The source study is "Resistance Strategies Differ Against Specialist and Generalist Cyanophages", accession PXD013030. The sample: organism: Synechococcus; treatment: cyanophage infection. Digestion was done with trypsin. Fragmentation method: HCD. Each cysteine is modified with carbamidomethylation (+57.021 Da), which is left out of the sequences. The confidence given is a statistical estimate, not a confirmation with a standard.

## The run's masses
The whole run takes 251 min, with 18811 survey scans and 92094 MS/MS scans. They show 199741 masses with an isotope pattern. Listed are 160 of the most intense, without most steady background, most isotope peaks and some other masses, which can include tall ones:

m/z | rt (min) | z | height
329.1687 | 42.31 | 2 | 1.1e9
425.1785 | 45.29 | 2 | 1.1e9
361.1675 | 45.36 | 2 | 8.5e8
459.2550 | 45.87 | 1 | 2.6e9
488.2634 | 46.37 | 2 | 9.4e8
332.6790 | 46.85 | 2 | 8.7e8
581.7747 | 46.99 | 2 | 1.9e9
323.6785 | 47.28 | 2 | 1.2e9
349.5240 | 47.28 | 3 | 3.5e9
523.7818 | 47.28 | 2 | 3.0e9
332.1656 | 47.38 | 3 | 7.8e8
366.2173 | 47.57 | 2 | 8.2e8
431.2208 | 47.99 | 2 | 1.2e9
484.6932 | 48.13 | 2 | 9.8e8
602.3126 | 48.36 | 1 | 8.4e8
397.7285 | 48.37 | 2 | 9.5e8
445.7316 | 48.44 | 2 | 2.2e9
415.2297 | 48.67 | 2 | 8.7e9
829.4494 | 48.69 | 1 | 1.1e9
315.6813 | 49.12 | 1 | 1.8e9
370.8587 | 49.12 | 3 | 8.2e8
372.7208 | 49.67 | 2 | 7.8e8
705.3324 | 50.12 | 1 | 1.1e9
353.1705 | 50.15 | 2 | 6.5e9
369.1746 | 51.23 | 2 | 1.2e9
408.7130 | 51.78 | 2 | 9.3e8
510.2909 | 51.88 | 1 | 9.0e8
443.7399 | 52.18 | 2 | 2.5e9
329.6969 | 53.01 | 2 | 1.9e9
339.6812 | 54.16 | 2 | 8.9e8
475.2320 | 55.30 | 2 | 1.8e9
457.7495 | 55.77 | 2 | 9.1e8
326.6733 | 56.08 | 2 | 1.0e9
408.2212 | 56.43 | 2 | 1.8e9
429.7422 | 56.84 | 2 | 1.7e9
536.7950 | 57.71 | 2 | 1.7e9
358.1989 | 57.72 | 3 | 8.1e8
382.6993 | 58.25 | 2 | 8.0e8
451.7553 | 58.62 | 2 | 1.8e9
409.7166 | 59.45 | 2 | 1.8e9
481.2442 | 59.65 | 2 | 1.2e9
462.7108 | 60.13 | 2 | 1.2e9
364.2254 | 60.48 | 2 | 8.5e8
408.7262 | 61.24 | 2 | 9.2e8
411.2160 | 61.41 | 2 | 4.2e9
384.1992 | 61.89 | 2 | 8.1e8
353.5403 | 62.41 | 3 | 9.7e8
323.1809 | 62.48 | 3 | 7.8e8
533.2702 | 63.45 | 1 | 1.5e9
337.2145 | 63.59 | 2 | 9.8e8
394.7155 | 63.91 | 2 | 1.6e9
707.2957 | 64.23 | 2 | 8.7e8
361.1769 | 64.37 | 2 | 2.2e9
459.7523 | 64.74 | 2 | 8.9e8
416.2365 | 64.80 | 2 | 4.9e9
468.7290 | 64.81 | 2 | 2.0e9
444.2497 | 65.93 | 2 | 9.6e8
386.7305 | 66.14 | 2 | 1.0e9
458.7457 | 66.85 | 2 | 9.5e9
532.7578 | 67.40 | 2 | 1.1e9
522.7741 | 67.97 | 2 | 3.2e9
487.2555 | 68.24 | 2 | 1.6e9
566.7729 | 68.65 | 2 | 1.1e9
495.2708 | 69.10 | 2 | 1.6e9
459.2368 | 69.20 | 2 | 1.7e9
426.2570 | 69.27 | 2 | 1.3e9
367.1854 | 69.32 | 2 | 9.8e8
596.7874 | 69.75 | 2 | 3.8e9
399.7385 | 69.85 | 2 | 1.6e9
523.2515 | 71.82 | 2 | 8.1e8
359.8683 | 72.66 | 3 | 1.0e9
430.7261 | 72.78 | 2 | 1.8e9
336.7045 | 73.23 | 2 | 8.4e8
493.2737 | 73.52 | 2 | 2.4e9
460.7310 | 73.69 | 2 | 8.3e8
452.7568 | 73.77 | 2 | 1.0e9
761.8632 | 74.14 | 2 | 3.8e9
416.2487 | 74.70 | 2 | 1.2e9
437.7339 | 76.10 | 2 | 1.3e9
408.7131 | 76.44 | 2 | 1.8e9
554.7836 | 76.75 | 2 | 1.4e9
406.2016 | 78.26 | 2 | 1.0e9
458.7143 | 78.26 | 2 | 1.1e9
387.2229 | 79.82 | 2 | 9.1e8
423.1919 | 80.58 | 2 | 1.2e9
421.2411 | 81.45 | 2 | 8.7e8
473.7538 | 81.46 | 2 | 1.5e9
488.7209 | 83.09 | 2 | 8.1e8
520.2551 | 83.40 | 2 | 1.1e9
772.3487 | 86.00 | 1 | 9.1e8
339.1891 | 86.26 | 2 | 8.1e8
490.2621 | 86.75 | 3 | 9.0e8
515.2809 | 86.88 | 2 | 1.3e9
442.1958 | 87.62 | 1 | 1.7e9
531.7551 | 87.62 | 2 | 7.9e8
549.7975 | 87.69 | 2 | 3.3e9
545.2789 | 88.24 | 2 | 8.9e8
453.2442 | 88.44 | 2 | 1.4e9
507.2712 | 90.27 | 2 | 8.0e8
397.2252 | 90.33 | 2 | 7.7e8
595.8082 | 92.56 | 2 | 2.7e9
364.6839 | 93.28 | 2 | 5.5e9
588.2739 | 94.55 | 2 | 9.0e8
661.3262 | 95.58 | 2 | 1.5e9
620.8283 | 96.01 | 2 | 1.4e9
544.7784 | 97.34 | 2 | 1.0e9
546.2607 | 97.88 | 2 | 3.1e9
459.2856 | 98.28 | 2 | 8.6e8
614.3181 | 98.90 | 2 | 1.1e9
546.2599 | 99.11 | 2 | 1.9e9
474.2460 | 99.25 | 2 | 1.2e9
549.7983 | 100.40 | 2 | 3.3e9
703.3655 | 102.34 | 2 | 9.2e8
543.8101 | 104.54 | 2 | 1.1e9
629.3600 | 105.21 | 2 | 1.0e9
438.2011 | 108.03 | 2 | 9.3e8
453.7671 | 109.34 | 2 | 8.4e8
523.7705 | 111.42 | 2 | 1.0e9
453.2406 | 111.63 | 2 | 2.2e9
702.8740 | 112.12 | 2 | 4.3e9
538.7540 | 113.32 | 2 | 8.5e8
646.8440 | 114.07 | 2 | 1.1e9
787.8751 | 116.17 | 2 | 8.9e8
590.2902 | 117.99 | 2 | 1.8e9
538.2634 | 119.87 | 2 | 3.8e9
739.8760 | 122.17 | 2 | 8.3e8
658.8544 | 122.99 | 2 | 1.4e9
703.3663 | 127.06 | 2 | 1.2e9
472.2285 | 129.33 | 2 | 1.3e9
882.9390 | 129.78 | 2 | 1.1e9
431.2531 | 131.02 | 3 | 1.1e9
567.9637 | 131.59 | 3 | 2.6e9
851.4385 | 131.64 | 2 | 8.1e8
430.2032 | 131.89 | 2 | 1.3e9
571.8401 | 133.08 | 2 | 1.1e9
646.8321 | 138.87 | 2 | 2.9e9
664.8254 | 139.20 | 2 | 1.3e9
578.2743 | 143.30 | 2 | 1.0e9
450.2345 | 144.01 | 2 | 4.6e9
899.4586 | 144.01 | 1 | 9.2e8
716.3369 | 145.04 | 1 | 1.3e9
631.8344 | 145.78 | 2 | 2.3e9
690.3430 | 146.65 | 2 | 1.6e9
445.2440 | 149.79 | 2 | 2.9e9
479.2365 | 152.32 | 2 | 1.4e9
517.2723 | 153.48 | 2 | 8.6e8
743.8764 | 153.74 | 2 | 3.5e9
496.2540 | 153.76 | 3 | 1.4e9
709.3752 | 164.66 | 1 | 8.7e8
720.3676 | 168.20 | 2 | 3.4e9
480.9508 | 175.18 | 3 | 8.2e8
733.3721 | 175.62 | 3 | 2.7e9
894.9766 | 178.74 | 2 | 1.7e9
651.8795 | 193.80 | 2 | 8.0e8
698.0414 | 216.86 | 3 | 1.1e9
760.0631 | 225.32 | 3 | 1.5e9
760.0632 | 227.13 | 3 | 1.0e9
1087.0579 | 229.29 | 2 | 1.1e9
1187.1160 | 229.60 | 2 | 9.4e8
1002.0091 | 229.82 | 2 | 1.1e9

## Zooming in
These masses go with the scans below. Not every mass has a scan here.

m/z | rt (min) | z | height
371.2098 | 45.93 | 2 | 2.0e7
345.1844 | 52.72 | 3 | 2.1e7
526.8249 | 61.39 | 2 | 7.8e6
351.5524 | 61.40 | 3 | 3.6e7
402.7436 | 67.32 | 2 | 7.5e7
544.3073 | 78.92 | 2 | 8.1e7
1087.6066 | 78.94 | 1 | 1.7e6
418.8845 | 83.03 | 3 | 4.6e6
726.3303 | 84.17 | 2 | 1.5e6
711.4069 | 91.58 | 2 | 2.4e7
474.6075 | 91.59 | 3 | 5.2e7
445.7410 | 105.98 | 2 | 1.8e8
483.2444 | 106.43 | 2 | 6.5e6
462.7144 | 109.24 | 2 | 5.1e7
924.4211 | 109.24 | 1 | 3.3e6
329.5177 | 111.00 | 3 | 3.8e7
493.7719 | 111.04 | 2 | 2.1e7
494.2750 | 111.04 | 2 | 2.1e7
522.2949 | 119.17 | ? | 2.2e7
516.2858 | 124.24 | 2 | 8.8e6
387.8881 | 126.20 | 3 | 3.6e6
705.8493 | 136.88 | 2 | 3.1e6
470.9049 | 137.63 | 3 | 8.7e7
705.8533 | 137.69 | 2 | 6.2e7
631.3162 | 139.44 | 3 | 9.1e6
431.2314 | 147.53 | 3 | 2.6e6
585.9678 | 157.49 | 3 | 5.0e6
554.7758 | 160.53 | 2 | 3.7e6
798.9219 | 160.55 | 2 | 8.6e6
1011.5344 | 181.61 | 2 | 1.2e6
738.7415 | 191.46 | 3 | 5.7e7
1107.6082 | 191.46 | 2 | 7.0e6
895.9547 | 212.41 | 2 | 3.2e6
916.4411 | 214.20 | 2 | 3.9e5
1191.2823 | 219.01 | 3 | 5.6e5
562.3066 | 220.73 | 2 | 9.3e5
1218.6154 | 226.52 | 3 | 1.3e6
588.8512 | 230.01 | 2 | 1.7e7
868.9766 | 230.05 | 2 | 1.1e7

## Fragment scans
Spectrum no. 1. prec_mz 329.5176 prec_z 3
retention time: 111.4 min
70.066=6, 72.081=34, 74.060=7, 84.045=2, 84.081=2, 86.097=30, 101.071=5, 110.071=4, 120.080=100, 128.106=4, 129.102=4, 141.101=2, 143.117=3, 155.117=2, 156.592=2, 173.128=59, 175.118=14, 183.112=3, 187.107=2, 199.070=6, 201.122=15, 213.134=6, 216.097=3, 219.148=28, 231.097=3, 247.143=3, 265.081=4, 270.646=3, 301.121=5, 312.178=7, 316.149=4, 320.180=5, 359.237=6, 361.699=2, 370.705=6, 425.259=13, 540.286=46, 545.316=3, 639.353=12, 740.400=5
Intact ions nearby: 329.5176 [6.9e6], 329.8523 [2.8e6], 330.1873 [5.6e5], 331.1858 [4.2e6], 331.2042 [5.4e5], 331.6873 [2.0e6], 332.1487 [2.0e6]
Explained peaks:
72.081 V immonium
74.060 T immonium
86.097 L/I immonium
110.071 H immonium
120.080 F immonium
156.592 y(2)^2+
173.128 VT-28 internal
175.118 y(1)
183.112 VT-18 internal
201.122 VT internal
213.134 y(3)^2+
219.148 a(2)
247.143 b(2)
270.646 y(4)^2+
312.178 y(2)
316.149 TVD internal
320.180 y(5)^2+
361.699 y(6)-18^2+
370.705 y(6)^2+
425.259 y(3)
540.286 y(4)
639.353 y(5)
740.400 y(6)
Peptide call: FVTVDLHR
Match confidence: near certain

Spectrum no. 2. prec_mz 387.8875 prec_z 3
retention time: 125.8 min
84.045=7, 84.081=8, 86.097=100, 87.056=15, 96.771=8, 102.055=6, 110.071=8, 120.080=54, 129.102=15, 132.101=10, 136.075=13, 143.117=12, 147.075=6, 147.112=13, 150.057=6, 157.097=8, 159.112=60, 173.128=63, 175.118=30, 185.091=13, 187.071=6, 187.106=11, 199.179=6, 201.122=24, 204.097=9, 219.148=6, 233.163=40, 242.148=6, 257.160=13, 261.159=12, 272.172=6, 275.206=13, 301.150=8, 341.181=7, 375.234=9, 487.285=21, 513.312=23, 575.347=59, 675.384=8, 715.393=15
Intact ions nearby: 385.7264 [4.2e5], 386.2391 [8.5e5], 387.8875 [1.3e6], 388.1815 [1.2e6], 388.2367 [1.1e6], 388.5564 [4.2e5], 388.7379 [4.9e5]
Explained peaks:
84.081 K-17 immonium
86.097 L/I immonium
120.080 F immonium
129.102 y(1)-18
147.112 y(1)
159.112 a(2)
187.106 b(2)
275.206 y(2)
341.181 PN(deam)K internal
487.285 y(4)
715.393 y(6)
Peptide call: SVFIIDPN(deam)KK
Match confidence: likely

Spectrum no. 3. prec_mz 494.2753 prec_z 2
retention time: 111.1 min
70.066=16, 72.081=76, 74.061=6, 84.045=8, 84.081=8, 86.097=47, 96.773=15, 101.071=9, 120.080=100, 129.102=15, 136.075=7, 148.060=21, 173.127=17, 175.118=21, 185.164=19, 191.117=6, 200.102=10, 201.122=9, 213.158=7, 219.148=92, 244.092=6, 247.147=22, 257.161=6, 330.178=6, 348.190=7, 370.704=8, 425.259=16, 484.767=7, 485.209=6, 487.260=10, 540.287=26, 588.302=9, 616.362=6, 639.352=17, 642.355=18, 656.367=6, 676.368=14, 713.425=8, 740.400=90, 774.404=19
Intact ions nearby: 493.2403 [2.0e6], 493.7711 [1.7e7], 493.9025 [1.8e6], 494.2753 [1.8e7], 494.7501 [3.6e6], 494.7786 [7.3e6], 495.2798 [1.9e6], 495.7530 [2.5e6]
Explained peaks:
72.081 V immonium
74.061 T immonium
86.097 L/I immonium
120.080 F immonium
173.127 VT-28 internal
175.118 y(1)
201.122 VT internal
219.148 a(2)
330.178 b(3)-18
348.190 b(3)
370.704 y(6)^2+
425.259 y(3)
484.767 parent-18^2+
540.287 y(4)
639.352 y(5)
740.400 y(6)
Peptide call: FVTVDLHR selected as M+1
Match confidence: near certain

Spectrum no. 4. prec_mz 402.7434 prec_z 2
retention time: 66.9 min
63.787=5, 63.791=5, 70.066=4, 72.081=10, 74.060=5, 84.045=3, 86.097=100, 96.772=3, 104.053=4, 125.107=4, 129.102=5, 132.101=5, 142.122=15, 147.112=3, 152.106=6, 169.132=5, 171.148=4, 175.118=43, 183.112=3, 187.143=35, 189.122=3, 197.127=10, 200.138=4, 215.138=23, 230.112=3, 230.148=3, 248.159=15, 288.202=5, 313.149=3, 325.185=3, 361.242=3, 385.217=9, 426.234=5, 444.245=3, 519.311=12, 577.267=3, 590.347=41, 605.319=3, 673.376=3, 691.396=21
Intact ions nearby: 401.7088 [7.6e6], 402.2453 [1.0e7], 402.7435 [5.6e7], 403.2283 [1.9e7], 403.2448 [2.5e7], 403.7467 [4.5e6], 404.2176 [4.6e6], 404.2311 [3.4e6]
Explained peaks:
74.060 T immonium
86.097 L/I immonium
129.102 y(1)-18
147.112 y(1)
187.143 a(2)
197.127 b(2)-18
215.138 b(2)
230.112 TAG internal
230.148 y(2)-18
248.159 y(2)
325.185 b(4)-18
361.242 y(3)
426.234 b(5)-18
444.245 b(5)
519.311 y(5)
590.347 y(6)
691.396 y(7)
Peptide call: LTAGTITK
Match confidence: near certain

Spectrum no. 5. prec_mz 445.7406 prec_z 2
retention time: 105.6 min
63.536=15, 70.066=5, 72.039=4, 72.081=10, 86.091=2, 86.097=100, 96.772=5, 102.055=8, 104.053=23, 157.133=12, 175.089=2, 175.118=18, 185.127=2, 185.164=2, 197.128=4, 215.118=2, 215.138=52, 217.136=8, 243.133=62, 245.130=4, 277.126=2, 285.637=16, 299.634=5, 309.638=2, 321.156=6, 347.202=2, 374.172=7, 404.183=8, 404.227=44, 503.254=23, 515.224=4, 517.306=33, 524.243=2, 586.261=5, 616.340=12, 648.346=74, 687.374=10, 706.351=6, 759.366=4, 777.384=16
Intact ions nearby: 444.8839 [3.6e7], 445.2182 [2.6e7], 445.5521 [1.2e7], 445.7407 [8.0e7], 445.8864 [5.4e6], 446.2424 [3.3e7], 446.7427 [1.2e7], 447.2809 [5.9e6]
Explained peaks:
86.097 L/I immonium
102.055 E immonium
104.053 M immonium
175.118 y(1)
215.138 a(2)
217.136 ML-28 internal
243.133 b(2)
245.130 ML internal
347.202 y(3)
374.172 b(3)
404.227 y(4)
517.306 y(5)
648.346 y(6)
777.384 y(7)
Peptide call: IEMLGTAR
Match confidence: toss-up
Not ruled out: LEMLGTAR, toss-up
The I/L forms fit the peaks equally well.

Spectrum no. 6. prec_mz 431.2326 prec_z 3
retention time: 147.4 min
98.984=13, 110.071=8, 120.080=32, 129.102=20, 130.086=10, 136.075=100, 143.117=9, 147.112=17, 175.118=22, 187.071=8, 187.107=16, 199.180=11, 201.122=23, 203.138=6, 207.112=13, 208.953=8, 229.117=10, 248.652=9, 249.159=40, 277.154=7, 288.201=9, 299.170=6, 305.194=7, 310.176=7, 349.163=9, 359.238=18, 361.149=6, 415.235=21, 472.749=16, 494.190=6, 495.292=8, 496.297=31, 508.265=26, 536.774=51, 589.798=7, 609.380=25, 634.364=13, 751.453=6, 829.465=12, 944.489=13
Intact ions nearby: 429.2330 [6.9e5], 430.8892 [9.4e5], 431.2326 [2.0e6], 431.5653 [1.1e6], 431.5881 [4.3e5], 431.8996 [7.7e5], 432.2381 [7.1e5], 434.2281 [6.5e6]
Explained peaks:
110.071 H immonium
136.075 Y immonium
175.118 y(1)
187.071 AD internal
248.652 y(4)^2+
249.159 a(2)
277.154 b(2)
288.201 y(2)
305.194 y(5)^2+
359.238 y(3)
415.235 y(7)^2+
472.749 y(8)^2+
496.297 y(4)
508.265 y(9)^2+
589.798 y(10)^2+
609.380 y(5)
829.465 y(7)
944.489 y(8)
Peptide call: LYADGYLHALR
Match confidence: near certain

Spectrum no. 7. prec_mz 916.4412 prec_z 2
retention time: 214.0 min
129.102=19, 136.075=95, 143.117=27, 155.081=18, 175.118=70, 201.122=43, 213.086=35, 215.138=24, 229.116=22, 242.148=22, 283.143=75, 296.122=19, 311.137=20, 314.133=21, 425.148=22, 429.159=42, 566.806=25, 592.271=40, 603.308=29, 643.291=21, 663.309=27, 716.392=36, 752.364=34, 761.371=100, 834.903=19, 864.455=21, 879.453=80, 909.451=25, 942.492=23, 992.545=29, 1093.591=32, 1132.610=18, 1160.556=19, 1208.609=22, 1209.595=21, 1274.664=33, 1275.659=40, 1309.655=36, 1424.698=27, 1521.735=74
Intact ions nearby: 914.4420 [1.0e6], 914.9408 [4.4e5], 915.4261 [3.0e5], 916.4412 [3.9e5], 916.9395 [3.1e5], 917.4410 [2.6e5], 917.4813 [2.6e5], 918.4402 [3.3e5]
Explained peaks:
136.075 Y immonium
175.118 y(1)
213.086 PD internal
215.138 TL internal
283.143 a(2)
296.122 PDT-18 internal
311.137 b(2)
314.133 PDT internal
429.159 PDTD internal
603.308 y(5)
643.291 PDTDTL internal
716.392 y(6)
752.364 y(13)-18^2+
761.371 y(13)^2+
834.903 y(14)^2+
879.453 y(7)
992.545 y(8)
1093.591 y(9)
1208.609 y(10)
1309.655 y(11)
1424.698 y(12)
1521.735 y(13)
Peptide call: YFPDTDTLYIELADR
Match confidence: near certain

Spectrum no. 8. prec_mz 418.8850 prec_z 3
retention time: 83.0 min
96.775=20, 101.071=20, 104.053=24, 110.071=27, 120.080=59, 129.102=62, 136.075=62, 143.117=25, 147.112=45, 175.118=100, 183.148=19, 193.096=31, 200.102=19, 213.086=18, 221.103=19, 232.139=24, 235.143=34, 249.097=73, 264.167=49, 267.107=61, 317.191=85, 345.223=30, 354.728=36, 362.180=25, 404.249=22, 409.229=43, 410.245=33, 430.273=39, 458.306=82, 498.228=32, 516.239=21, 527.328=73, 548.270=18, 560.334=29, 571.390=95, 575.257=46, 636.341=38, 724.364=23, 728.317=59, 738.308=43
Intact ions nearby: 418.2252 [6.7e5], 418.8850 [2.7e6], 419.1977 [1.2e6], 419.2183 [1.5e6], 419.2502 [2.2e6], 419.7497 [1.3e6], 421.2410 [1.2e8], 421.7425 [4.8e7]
Explained peaks:
175.118 y(1)
213.086 b(2)-18
264.167 y(5)^2+
317.191 y(3)
430.273 y(4)
498.228 b(4)-18
516.239 b(4)
527.328 y(5)
728.317 b(6)
Peptide call: TEREPDPLAAR
Match confidence: near certain

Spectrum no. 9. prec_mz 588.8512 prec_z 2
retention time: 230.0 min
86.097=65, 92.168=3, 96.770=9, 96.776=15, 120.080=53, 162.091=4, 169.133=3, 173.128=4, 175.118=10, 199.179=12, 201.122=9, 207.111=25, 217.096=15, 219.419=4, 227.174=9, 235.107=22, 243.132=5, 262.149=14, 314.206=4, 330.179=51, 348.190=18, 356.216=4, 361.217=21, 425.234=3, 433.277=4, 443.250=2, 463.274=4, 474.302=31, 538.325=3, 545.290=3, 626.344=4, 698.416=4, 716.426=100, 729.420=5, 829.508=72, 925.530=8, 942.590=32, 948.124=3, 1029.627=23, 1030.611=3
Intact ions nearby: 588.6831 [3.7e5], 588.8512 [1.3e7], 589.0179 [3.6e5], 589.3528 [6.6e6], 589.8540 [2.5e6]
Explained peaks:
86.097 L/I immonium
120.080 F immonium
173.128 SL-28 internal
175.118 y(1)
199.179 LL-28 internal
201.122 SL internal
207.111 a(2)
217.096 b(2)-18
227.174 LL internal
235.107 b(2)
243.132 LE internal
262.149 y(2)
314.206 SLL internal
330.179 b(3)-18
348.190 b(3)
356.216 LLE internal
361.217 y(3)
443.250 SLLE internal
474.302 y(4)
698.416 y(6)-18
716.426 y(6)
829.508 y(7)
942.590 y(8)
1029.627 y(9)
Peptide call: FSLLELLVSR
Match confidence: near certain

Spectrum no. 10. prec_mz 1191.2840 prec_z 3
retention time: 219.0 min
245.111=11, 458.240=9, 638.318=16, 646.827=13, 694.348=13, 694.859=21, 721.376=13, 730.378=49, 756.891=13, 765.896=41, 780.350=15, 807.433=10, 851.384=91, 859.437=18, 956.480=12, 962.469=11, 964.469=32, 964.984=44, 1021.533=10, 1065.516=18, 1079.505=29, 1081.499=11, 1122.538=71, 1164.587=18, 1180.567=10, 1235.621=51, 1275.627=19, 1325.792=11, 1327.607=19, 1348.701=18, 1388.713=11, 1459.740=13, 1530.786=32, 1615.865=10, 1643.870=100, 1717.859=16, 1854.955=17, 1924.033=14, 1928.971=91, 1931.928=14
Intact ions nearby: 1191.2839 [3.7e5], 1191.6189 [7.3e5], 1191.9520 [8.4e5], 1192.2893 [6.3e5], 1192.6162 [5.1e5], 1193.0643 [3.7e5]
Explained peaks: none made
Peptide call: no reliable match

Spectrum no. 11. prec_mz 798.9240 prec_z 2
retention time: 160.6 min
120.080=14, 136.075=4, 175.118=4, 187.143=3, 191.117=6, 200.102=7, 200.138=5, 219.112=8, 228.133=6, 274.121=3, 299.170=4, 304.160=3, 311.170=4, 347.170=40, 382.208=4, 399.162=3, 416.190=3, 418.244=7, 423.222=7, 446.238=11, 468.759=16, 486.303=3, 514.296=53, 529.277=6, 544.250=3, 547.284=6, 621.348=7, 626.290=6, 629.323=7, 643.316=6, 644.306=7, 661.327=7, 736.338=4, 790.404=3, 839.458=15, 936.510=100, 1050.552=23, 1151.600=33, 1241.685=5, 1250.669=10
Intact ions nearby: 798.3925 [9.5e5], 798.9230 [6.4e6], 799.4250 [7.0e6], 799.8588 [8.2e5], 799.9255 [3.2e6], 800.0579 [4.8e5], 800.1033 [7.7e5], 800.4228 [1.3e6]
Explained peaks:
120.080 F immonium
191.117 a(2)
200.102 AQ internal
200.138 QV-28 internal
219.112 b(2)
228.133 QV internal
299.170 AQV internal
304.160 y(2)
347.170 b(3)
418.244 a(4)
423.222 PPID internal
446.238 b(4)
468.759 y(8)^2+
514.296 y(4)
529.277 b(5)-18
547.284 b(5)
629.323 y(5)
643.316 b(6)-18
644.306 b(6)-17
661.327 b(6)
790.404 parent-17^2+
839.458 y(7)
936.510 y(8)
1050.552 y(9)
1151.600 y(10)
1250.669 y(11)
Peptide call: FAQVTNPPIDPLRE
Match confidence: near certain

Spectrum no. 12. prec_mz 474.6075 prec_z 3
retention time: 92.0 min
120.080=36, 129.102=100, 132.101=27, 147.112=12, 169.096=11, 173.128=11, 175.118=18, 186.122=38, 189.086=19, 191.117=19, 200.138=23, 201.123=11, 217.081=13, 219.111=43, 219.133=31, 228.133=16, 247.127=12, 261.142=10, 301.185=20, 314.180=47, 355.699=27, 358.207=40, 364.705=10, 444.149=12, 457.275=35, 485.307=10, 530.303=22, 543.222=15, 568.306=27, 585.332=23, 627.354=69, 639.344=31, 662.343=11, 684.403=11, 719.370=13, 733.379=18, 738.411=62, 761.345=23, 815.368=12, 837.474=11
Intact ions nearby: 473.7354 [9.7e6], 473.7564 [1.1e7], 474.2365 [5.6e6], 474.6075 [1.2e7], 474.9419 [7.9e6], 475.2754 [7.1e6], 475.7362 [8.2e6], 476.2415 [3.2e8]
Explained peaks:
129.102 y(1)-18
147.112 y(1)
169.096 b(3)-17^2+
186.122 y(2)-18
301.185 y(3)
358.207 y(4)
457.275 y(5)
568.306 y(6)-17
585.332 y(6)
639.344 b(6)
684.403 y(7)
738.411 b(7)
837.474 b(8)
Peptide call: KPQVGEVVQVGPGK
Match confidence: near certain

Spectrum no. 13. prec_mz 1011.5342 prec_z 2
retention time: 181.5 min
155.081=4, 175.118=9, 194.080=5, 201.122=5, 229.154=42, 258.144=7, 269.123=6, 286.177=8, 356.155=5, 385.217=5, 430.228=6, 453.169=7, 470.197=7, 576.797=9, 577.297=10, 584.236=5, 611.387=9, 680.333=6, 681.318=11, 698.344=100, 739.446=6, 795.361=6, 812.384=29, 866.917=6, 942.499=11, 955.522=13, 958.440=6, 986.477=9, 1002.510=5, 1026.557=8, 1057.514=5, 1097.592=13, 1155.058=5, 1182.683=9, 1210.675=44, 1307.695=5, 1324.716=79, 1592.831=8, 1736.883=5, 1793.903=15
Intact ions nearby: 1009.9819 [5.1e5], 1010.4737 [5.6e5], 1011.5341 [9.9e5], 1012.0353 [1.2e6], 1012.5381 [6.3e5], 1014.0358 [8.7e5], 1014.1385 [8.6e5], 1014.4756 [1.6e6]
Explained peaks:
155.081 PG internal
229.154 y(2)
269.123 NPG internal
286.177 y(3)
356.155 PGNS internal
385.217 b(3)
430.228 y(5)
470.197 PGNSGG internal
611.387 b(5)
680.333 y(8)-18
681.318 y(8)-17
698.344 y(8)
739.446 b(6)
795.361 y(9)-17
812.384 y(9)
955.522 b(8)
1026.557 b(9)
1097.592 b(10)
1182.683 a(11)
1210.675 b(11)
1307.695 b(12)-17
1324.716 b(12)
1592.831 b(15)
1736.883 b(17)
1793.903 b(18)
Peptide call: RLDLIQTDAAINPGNSGGPL
Match confidence: near certain

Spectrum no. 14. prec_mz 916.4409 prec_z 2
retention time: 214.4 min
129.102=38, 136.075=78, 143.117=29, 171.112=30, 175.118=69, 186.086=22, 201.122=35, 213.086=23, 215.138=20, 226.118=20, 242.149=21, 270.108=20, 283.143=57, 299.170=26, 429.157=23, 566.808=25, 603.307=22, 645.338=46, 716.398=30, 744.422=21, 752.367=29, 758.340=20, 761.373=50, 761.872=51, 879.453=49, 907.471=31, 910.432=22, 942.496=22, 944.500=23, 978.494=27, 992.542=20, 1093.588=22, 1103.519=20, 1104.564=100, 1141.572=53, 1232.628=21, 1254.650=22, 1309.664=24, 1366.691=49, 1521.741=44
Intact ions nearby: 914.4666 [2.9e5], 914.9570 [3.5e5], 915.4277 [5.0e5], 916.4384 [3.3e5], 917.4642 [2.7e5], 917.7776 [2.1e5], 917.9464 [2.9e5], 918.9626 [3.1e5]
Same precursor as scan 7 and at about the same time. Shared peaks include scan 7's y(5), y(6), y(7), y(8), y(9), y(11), y(13) and y(13)^2+.
Explained peaks:
136.075 Y immonium
175.118 y(1)
283.143 a(2)
603.307 y(5)
716.398 y(6)
752.367 y(13)-18^2+
761.373 y(13)^2+
761.872 y(13)^2+ M+1
879.453 y(7)
992.542 y(8)
1093.588 y(9)
1309.664 y(11)
1521.741 y(13)
Peptide call: YFPDTDTLYIELADR
Match confidence: near certain

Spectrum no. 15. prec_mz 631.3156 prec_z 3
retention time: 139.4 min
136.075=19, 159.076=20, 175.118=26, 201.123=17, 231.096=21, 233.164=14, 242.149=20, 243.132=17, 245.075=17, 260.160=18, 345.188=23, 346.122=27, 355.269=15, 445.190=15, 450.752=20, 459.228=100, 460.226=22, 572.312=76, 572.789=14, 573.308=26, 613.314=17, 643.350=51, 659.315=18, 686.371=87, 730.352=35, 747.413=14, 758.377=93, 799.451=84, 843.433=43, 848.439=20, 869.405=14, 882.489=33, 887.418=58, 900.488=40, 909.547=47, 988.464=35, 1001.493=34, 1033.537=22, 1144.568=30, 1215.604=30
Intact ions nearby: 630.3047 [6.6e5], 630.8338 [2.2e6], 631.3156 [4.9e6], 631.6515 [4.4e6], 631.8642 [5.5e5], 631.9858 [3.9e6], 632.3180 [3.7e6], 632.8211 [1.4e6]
Explained peaks: none made
Peptide call: unidentified

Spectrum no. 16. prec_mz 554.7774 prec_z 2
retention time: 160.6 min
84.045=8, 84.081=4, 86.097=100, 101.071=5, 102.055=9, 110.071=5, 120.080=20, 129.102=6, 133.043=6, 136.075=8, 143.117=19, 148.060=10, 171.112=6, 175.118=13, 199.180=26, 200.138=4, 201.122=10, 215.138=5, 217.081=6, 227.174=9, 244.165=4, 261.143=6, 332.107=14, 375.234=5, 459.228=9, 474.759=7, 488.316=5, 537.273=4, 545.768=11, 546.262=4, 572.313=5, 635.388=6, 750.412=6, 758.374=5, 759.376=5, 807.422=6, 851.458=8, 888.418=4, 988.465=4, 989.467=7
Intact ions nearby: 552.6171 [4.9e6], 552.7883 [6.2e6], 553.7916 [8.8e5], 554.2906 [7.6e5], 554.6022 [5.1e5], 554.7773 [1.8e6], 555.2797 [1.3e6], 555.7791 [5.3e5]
Explained peaks:
86.097 L/I immonium
120.080 F immonium
133.043 a(1)
175.118 y(1)
201.122 LS internal
217.081 TD internal
375.234 y(3)
474.759 y(8)^2+
488.316 y(4)
545.768 parent-18^2+
546.262 parent-17^2+
635.388 y(5)
750.412 y(6)
851.458 y(7)
Peptide call: CPTDFLSIR
Match confidence: near certain

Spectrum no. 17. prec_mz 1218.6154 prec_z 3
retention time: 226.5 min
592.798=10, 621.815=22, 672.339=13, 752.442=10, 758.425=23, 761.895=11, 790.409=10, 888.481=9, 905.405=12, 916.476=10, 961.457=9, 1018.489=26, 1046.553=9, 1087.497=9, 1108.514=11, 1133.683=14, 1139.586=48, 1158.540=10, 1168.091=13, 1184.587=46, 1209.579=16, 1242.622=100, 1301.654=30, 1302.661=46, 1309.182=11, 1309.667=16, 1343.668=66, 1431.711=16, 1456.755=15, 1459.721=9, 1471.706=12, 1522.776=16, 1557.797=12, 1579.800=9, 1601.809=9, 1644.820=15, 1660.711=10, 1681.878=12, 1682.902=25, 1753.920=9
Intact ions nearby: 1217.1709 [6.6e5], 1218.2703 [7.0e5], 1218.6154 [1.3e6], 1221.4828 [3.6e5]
Explained peaks:
621.815 y(11)^2+
672.339 y(12)^2+
1242.622 y(11)
1343.668 y(12)
1456.755 y(13)
1471.706 b(15)-18
1557.797 y(14)
1644.820 y(15)
Peptide call: AVGFGDDDFGKPIVAIANGYSTITPCNIGLNDLAR selected as M+2
Match confidence: toss-up
Not ruled out: AVGFGDDDFGKPIVAIAN(deam)GYSTITPCNIGLNDLAR selected as M+1, long shot
The extra dalton could be deamidation or an isotope peak.

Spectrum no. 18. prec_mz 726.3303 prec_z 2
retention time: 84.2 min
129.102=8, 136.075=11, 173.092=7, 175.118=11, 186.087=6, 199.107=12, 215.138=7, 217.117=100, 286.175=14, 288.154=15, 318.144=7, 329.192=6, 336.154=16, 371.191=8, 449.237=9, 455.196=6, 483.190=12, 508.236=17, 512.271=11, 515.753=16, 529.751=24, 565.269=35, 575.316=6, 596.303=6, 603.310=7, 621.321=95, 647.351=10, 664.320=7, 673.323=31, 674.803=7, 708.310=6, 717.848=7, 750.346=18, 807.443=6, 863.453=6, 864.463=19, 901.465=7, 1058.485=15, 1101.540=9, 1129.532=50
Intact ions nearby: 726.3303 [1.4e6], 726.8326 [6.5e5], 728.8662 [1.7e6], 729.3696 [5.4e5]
Explained peaks: none made
Peptide call: no confident match

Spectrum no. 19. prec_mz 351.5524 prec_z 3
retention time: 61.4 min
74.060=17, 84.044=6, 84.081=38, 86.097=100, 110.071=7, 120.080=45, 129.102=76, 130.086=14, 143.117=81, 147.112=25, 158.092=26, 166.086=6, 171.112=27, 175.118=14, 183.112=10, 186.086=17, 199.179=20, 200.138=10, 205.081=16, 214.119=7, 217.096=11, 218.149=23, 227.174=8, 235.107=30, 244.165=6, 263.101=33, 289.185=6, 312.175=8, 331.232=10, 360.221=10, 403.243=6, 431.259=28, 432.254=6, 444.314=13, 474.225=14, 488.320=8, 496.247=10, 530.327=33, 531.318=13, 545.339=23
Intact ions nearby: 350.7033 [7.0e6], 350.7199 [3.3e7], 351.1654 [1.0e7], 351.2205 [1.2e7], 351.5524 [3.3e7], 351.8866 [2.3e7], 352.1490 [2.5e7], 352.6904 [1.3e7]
Explained peaks:
74.060 y(1)^2+
84.044 E-18 immonium
84.081 K-17 immonium
86.097 L/I immonium
110.071 H immonium
129.102 y(1)-18
130.086 y(1)-17
147.112 y(1)
200.138 y(2)-18
218.149 y(2)
331.232 y(3)
403.243 y(7)-18^2+
444.314 y(4)
496.247 b(4)
Peptide call: TKEHILLAK
Match confidence: near certain

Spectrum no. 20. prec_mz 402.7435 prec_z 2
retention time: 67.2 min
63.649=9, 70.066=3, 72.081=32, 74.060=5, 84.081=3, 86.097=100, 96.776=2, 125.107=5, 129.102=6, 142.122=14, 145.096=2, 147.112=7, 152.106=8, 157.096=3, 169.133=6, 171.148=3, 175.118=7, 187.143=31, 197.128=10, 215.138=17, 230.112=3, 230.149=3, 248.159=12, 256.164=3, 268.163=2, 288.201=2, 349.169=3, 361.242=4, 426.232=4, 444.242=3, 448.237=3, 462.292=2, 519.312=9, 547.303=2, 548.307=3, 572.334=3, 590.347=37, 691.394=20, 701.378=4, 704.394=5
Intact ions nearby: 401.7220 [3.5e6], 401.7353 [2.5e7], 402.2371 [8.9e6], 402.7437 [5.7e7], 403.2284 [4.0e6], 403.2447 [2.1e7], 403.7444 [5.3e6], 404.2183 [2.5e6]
The same precursor as scan 4 and at about the same time. Recurring here: that scan's b(2), b(5), y(1), y(2), y(3), y(5), y(6) and y(7).
Explained peaks:
74.060 T immonium
84.081 K-17 immonium
86.097 L/I immonium
129.102 y(1)-18
147.112 y(1)
187.143 a(2)
197.128 b(2)-18
215.138 b(2)
230.112 TAG internal
230.149 y(2)-18
248.159 y(2)
268.163 b(3)-18
361.242 y(3)
426.232 b(5)-18
444.242 b(5)
462.292 y(4)
519.312 y(5)
572.334 y(6)-18
590.347 y(6)
691.394 y(7)
Peptide call: LTAGTITK
Match confidence: near certain

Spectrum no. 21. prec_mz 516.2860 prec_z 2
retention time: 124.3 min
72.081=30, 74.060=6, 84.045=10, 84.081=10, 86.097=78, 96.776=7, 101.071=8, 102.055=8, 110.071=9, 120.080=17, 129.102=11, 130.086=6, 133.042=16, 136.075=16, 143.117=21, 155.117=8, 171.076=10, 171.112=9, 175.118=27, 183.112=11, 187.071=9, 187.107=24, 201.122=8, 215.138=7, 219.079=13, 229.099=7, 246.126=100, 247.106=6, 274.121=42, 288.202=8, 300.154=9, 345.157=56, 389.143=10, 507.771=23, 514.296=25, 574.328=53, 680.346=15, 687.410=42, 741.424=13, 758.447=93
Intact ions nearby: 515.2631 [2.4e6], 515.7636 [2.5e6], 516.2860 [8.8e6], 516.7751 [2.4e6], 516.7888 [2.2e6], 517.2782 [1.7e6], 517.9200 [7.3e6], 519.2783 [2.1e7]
Explained peaks:
74.060 T immonium
84.045 Q-17 immonium
86.097 L/I immonium
101.071 Q immonium
133.042 a(1)
143.117 LG-28 internal
171.112 LG internal
175.118 y(1)
246.126 a(2)
274.121 b(2)
288.202 y(2)
345.157 b(3)
507.771 parent-17^2+
574.328 y(5)
687.410 y(6)
741.424 y(7)-17
758.447 y(7)
Peptide call: CLALGTQLR
Match confidence: near certain

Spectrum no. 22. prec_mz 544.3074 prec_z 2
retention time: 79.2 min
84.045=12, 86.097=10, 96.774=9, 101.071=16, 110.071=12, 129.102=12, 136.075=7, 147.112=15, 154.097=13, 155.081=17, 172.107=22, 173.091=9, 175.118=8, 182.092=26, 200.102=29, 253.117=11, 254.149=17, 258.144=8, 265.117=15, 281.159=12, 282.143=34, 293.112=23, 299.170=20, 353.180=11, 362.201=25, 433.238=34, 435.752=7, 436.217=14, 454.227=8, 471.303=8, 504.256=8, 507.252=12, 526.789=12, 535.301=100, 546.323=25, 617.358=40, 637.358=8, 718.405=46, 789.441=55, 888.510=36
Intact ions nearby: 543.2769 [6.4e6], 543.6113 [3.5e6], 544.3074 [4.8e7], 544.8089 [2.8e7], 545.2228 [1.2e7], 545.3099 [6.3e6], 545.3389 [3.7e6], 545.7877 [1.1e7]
Explained peaks:
84.045 Q-17 immonium
86.097 L/I immonium
101.071 a(1)
129.102 y(1)-18
147.112 y(1)
155.081 AT-18 internal
172.107 a(2)
173.091 AT internal
182.092 b(2)-18
200.102 b(2)
258.144 y(2)-17
281.159 b(3)-18
282.143 b(3)-17
299.170 b(3)
353.180 b(4)-17
362.201 y(3)
433.238 y(4)
435.752 y(9)-18^2+
454.227 b(5)-17
535.301 parent-18^2+
546.323 y(5)
617.358 y(6)
637.358 b(7)-18
718.405 y(7)
789.441 y(8)
888.510 y(9)
Peptide call: QAVATAIASQK
Match confidence: near certain

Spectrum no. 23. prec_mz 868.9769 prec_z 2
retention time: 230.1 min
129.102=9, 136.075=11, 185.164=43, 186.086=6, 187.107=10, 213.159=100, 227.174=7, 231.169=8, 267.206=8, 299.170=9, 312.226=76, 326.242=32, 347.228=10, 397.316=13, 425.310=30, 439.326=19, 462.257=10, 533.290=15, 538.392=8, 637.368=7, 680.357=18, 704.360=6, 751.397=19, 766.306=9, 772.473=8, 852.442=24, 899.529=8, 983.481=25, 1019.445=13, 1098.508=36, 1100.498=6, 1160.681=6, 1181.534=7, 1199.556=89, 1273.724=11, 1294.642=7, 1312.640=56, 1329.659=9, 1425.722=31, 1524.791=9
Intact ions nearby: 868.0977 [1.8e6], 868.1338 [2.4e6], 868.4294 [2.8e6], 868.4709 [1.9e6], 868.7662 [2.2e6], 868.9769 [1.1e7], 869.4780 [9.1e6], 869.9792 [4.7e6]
Explained peaks:
129.102 y(1)-18
185.164 a(2)
213.159 b(2)
227.174 LL internal
312.226 b(3)
326.242 LVL internal
397.316 a(4)
425.310 b(4)
439.326 LVLL internal
538.392 b(5)
704.360 y(13)-18^2+
751.397 y(7)
852.442 y(8)
983.481 y(9)
1098.508 y(10)
1181.534 y(11)-18
1199.556 y(11)
1312.640 y(12)
1425.722 y(13)
1524.791 y(14)
Peptide call: VLVLLTDMTSFADALK
Match confidence: near certain

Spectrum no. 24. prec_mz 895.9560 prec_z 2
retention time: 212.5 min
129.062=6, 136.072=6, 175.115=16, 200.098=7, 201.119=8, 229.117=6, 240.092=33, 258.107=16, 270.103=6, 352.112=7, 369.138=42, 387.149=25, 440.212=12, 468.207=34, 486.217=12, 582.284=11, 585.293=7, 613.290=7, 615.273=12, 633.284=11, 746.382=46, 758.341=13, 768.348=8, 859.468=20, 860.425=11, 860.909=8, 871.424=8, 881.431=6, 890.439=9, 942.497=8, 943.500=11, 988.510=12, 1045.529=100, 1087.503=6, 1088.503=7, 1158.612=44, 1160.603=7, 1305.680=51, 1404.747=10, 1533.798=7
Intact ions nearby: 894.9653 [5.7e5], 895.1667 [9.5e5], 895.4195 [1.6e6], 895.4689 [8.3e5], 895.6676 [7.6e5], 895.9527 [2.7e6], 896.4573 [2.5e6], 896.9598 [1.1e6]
Explained peaks:
229.117 EV internal
258.107 b(2)
369.138 b(3)-18
387.149 b(3)
468.207 b(4)-18
486.217 b(4)
615.273 b(5)-18
633.284 b(5)
859.468 y(7)
988.510 y(8)
1158.612 y(10)
1305.680 y(11)
1404.747 y(12)
1533.798 y(13)
Peptide call: EQEVFIGELPLMTER
Match confidence: near certain

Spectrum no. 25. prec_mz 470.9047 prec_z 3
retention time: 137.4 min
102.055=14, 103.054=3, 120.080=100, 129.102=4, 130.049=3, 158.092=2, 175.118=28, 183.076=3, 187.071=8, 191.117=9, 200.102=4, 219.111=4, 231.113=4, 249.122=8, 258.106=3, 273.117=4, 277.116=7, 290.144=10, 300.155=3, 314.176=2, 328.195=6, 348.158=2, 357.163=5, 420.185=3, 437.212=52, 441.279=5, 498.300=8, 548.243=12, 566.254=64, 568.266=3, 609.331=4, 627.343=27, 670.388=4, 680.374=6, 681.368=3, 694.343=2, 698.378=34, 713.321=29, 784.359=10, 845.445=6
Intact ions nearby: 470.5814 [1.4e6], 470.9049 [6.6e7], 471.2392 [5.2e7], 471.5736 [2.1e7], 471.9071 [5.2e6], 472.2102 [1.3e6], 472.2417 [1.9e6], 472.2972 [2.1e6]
Explained peaks:
102.055 E immonium
120.080 F immonium
158.092 y(1)-17
175.118 y(1)
187.071 GE internal
200.102 AQ internal
219.111 y(3)^2+
249.122 FE-28 internal
258.106 GEA internal
273.117 y(2)-17
277.116 FE internal
290.144 y(2)
300.155 LGE internal
314.176 b(6)^2+
328.195 b(3)
348.158 y(5)-18^2+
357.163 y(5)^2+
420.185 y(3)-17
437.212 y(3)
441.279 b(4)
498.300 b(5)
548.243 y(4)-18
566.254 y(4)
609.331 b(6)-18
627.343 b(6)
670.388 a(7)
680.374 b(7)-18
698.378 b(7)
713.321 y(5)
784.359 y(6)
845.445 b(8)
Peptide call: KAQLGEAFEFDR
Match confidence: near certain

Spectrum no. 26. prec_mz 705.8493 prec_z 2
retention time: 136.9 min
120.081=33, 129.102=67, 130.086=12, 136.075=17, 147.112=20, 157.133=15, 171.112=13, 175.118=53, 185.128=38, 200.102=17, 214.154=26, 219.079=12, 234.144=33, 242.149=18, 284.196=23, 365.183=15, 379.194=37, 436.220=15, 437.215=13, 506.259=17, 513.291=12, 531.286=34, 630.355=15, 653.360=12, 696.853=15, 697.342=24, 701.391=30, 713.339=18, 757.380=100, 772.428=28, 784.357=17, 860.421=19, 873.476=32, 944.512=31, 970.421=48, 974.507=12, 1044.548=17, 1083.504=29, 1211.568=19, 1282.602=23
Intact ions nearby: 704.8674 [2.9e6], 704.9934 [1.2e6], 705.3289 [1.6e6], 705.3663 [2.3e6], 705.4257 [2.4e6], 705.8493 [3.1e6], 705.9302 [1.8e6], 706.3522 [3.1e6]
Same neutral mass as scan 25, at another charge. Shared peaks include that scan's y(1), y(3) and y(6).
Explained peaks:
120.081 F immonium
175.118 y(1)
437.215 y(3)
696.853 parent-18^2+
697.342 parent-17^2+
784.357 y(6)
970.421 y(8)
974.507 b(9)
1083.504 y(9)
1211.568 y(10)
1282.602 y(11)
Peptide call: KAQLGEAFEFDR
Match confidence: near certain

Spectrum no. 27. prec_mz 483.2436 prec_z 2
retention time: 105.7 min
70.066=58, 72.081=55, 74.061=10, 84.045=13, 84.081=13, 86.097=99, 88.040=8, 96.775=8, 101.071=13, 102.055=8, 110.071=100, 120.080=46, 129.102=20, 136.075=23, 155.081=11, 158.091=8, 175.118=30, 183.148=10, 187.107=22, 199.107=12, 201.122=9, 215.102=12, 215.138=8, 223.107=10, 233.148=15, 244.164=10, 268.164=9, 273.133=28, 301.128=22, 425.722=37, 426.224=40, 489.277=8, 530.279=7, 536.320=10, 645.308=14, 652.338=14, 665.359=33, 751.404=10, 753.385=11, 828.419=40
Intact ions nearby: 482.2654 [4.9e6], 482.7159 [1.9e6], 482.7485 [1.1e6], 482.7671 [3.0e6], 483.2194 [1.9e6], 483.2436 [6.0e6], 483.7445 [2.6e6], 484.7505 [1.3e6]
Explained peaks:
74.061 T immonium
84.045 E-18 immonium
86.097 L/I immonium
102.055 E immonium
110.071 H immonium
120.080 F immonium
136.075 Y immonium
158.091 y(1)-17
175.118 y(1)
273.133 a(2)
301.128 b(2)
536.320 y(4)
665.359 y(5)
828.419 y(6)
Peptide call: HYELFTR
Match confidence: very likely

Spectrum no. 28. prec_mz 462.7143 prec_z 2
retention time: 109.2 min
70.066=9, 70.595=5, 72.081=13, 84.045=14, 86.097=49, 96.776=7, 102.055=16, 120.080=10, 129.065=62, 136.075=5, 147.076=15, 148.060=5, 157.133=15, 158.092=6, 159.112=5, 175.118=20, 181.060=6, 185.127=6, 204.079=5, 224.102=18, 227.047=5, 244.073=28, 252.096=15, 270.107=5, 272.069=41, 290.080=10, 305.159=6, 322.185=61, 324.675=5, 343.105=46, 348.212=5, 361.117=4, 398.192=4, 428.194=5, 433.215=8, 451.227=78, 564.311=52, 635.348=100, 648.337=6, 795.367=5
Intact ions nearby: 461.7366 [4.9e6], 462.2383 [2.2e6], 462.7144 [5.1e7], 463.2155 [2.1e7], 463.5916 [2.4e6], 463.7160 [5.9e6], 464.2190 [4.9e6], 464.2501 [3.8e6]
Explained peaks:
84.045 E-18 immonium
86.097 L/I immonium
102.055 a(1)
120.080 F immonium
157.133 AI-28 internal
158.092 y(1)-17
175.118 y(1)
185.127 AI internal
272.069 b(2)-18
290.080 b(2)
305.159 y(2)-17
322.185 y(2)
343.105 b(3)-18
361.117 b(3)
398.192 y(6)^2+
433.215 y(3)-18
451.227 y(3)
564.311 y(4)
635.348 y(5)
Peptide call: ECAIEFR
Match confidence: near certain

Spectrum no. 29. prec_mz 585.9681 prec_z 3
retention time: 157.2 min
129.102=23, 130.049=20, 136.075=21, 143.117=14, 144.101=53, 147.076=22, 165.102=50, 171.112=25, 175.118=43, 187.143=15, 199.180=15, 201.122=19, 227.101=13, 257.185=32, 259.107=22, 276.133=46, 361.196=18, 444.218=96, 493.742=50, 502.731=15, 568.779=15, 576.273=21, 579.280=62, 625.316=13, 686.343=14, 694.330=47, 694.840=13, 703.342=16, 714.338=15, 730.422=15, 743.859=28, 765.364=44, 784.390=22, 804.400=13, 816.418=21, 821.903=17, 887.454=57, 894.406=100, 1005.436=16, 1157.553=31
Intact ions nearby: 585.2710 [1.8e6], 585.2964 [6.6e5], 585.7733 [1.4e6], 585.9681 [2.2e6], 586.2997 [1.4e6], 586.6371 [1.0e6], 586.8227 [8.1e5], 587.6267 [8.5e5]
Explained peaks:
143.117 a(2)
171.112 b(2)
175.118 y(1)
444.218 y(4)
579.280 y(10)^2+
686.343 y(12)^2+
714.338 PEFPKD internal
743.859 y(13)^2+
784.390 y(7)
821.903 y(15)^2+
1157.553 y(10)
Peptide call: LGVDTLPEFPKDPGDR
Match confidence: near certain

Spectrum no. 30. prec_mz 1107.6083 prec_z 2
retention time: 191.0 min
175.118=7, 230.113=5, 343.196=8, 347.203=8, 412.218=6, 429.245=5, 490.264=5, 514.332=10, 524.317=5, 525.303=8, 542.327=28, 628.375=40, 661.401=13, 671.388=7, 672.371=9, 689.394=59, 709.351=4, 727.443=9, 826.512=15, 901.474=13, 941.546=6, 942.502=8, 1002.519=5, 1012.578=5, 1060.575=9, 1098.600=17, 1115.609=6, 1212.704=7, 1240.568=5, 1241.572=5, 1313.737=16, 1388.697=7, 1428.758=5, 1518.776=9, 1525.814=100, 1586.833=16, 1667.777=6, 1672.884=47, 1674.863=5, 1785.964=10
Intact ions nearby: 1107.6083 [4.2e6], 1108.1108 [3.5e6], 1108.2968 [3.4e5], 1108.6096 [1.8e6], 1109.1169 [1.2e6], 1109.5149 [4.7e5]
Explained peaks:
175.118 y(1)
230.113 TQ internal
343.196 TQI internal
347.203 y(3)
412.218 b(4)-17
429.245 b(4)
490.264 TQIF internal
514.332 a(5)
524.317 b(5)-18
525.303 b(5)-17
542.327 b(5)
628.375 y(6)
661.401 a(6)
671.388 b(6)-18
672.371 b(6)-17
689.394 b(6)
727.443 y(7)
826.512 y(8)
901.474 b(8)
941.546 y(9)
1002.519 b(9)
1012.578 y(10)
1098.600 parent-18^2+
1115.609 b(10)
1313.737 y(13)
1388.697 b(13)
1428.758 y(14)
1525.814 y(15)
1586.833 b(15)
1672.884 y(16)
1785.964 y(17)
Peptide call: KATQIFPDTLSADVVPALTAR
Match confidence: near certain

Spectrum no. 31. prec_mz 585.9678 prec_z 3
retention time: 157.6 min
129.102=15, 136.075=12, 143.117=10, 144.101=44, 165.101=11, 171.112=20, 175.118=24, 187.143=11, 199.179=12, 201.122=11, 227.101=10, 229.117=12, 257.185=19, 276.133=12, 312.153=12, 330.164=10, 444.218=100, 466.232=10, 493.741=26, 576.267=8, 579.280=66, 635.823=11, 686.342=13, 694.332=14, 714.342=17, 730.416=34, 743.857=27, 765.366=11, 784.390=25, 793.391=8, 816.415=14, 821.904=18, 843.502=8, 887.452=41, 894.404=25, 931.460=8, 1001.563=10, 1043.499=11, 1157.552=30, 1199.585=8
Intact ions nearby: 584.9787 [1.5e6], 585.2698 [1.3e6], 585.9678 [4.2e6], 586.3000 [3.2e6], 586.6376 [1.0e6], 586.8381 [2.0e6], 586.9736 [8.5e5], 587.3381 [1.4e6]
The same precursor as scan 29 and at about the same time. The peaks in common include scan 29's y(1), y(4), y(7), y(10), y(10)^2+, y(12)^2+, y(13)^2+ and y(15)^2+.
Explained peaks:
143.117 a(2)
171.112 b(2)
175.118 y(1)
227.101 PE internal
312.153 DTL-18 internal
330.164 DTL internal
444.218 y(4)
466.232 y(8)^2+
579.280 y(10)^2+
635.823 y(11)^2+
686.342 y(12)^2+
714.342 PEFPKD internal
743.857 y(13)^2+
784.390 y(7)
793.391 y(14)^2+
821.904 y(15)^2+
931.460 y(8)
1157.552 y(10)
Peptide call: LGVDTLPEFPKDPGDR
Match confidence: near certain

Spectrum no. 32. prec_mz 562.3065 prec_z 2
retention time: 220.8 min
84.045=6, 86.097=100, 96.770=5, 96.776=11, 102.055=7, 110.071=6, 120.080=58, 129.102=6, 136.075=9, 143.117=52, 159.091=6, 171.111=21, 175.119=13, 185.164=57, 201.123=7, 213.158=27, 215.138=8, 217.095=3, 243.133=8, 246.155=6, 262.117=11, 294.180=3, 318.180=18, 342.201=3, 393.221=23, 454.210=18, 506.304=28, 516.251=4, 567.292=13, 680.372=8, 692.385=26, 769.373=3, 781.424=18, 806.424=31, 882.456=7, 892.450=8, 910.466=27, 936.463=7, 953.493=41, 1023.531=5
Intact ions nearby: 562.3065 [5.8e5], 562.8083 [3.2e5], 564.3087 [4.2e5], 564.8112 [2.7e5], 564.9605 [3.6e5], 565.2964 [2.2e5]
Explained peaks:
86.097 L/I immonium
120.080 F immonium
143.117 a(2)
159.091 W immonium
171.111 b(2)
175.119 y(1)
246.155 y(2)
262.117 FN internal
318.180 b(3)
393.221 y(3)
506.304 y(4)
692.385 y(5)
806.424 y(6)
936.463 y(7)-17
953.493 y(7)
Peptide call: AVFNWLFAR
Match confidence: near certain

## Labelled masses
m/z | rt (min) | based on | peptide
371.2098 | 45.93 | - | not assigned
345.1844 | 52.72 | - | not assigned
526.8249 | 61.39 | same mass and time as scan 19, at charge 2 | TKEHILLAK
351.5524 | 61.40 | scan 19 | TKEHILLAK
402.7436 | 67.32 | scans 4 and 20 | LTAGTITK
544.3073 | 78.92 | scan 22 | QAVATAIASQK
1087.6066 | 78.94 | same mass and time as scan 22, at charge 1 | QAVATAIASQK
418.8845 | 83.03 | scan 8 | TEREPDPLAAR
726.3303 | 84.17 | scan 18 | not assigned
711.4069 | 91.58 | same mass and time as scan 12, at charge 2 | KPQVGEVVQVGPGK
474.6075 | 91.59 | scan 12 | KPQVGEVVQVGPGK
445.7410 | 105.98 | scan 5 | IEMLGTAR (I or L uncertain)
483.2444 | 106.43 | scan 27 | HYELFTR
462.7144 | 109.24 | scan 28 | ECAIEFR
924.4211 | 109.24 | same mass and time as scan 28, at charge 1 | ECAIEFR
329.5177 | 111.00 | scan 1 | FVTVDLHR
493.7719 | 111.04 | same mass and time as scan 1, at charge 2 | FVTVDLHR
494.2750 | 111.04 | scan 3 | FVTVDLHR selected as M+1
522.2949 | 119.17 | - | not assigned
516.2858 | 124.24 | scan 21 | CLALGTQLR
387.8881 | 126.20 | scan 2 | SVFIIDPN(deam)KK (uncertain)
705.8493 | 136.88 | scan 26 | KAQLGEAFEFDR
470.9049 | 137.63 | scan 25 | KAQLGEAFEFDR
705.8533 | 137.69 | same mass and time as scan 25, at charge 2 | KAQLGEAFEFDR
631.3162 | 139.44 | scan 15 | not assigned
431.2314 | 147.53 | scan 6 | LYADGYLHALR
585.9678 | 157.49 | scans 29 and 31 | LGVDTLPEFPKDPGDR
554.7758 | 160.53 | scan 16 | CPTDFLSIR
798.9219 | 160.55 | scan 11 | FAQVTNPPIDPLRE
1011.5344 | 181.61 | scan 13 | RLDLIQTDAAINPGNSGGPL
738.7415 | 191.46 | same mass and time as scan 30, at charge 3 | KATQIFPDTLSADVVPALTAR
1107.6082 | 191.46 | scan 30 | KATQIFPDTLSADVVPALTAR
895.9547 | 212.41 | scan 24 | EQEVFIGELPLMTER
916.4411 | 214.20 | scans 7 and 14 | YFPDTDTLYIELADR
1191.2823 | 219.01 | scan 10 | not assigned
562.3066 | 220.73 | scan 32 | AVFNWLFAR
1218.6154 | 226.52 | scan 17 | AVGFGDDDFGKPIVAIANGYSTITPCNIGLNDLAR selected as M+2 (only a guess)
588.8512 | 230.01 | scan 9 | FSLLELLVSR
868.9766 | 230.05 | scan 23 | VLVLLTDMTSFADALK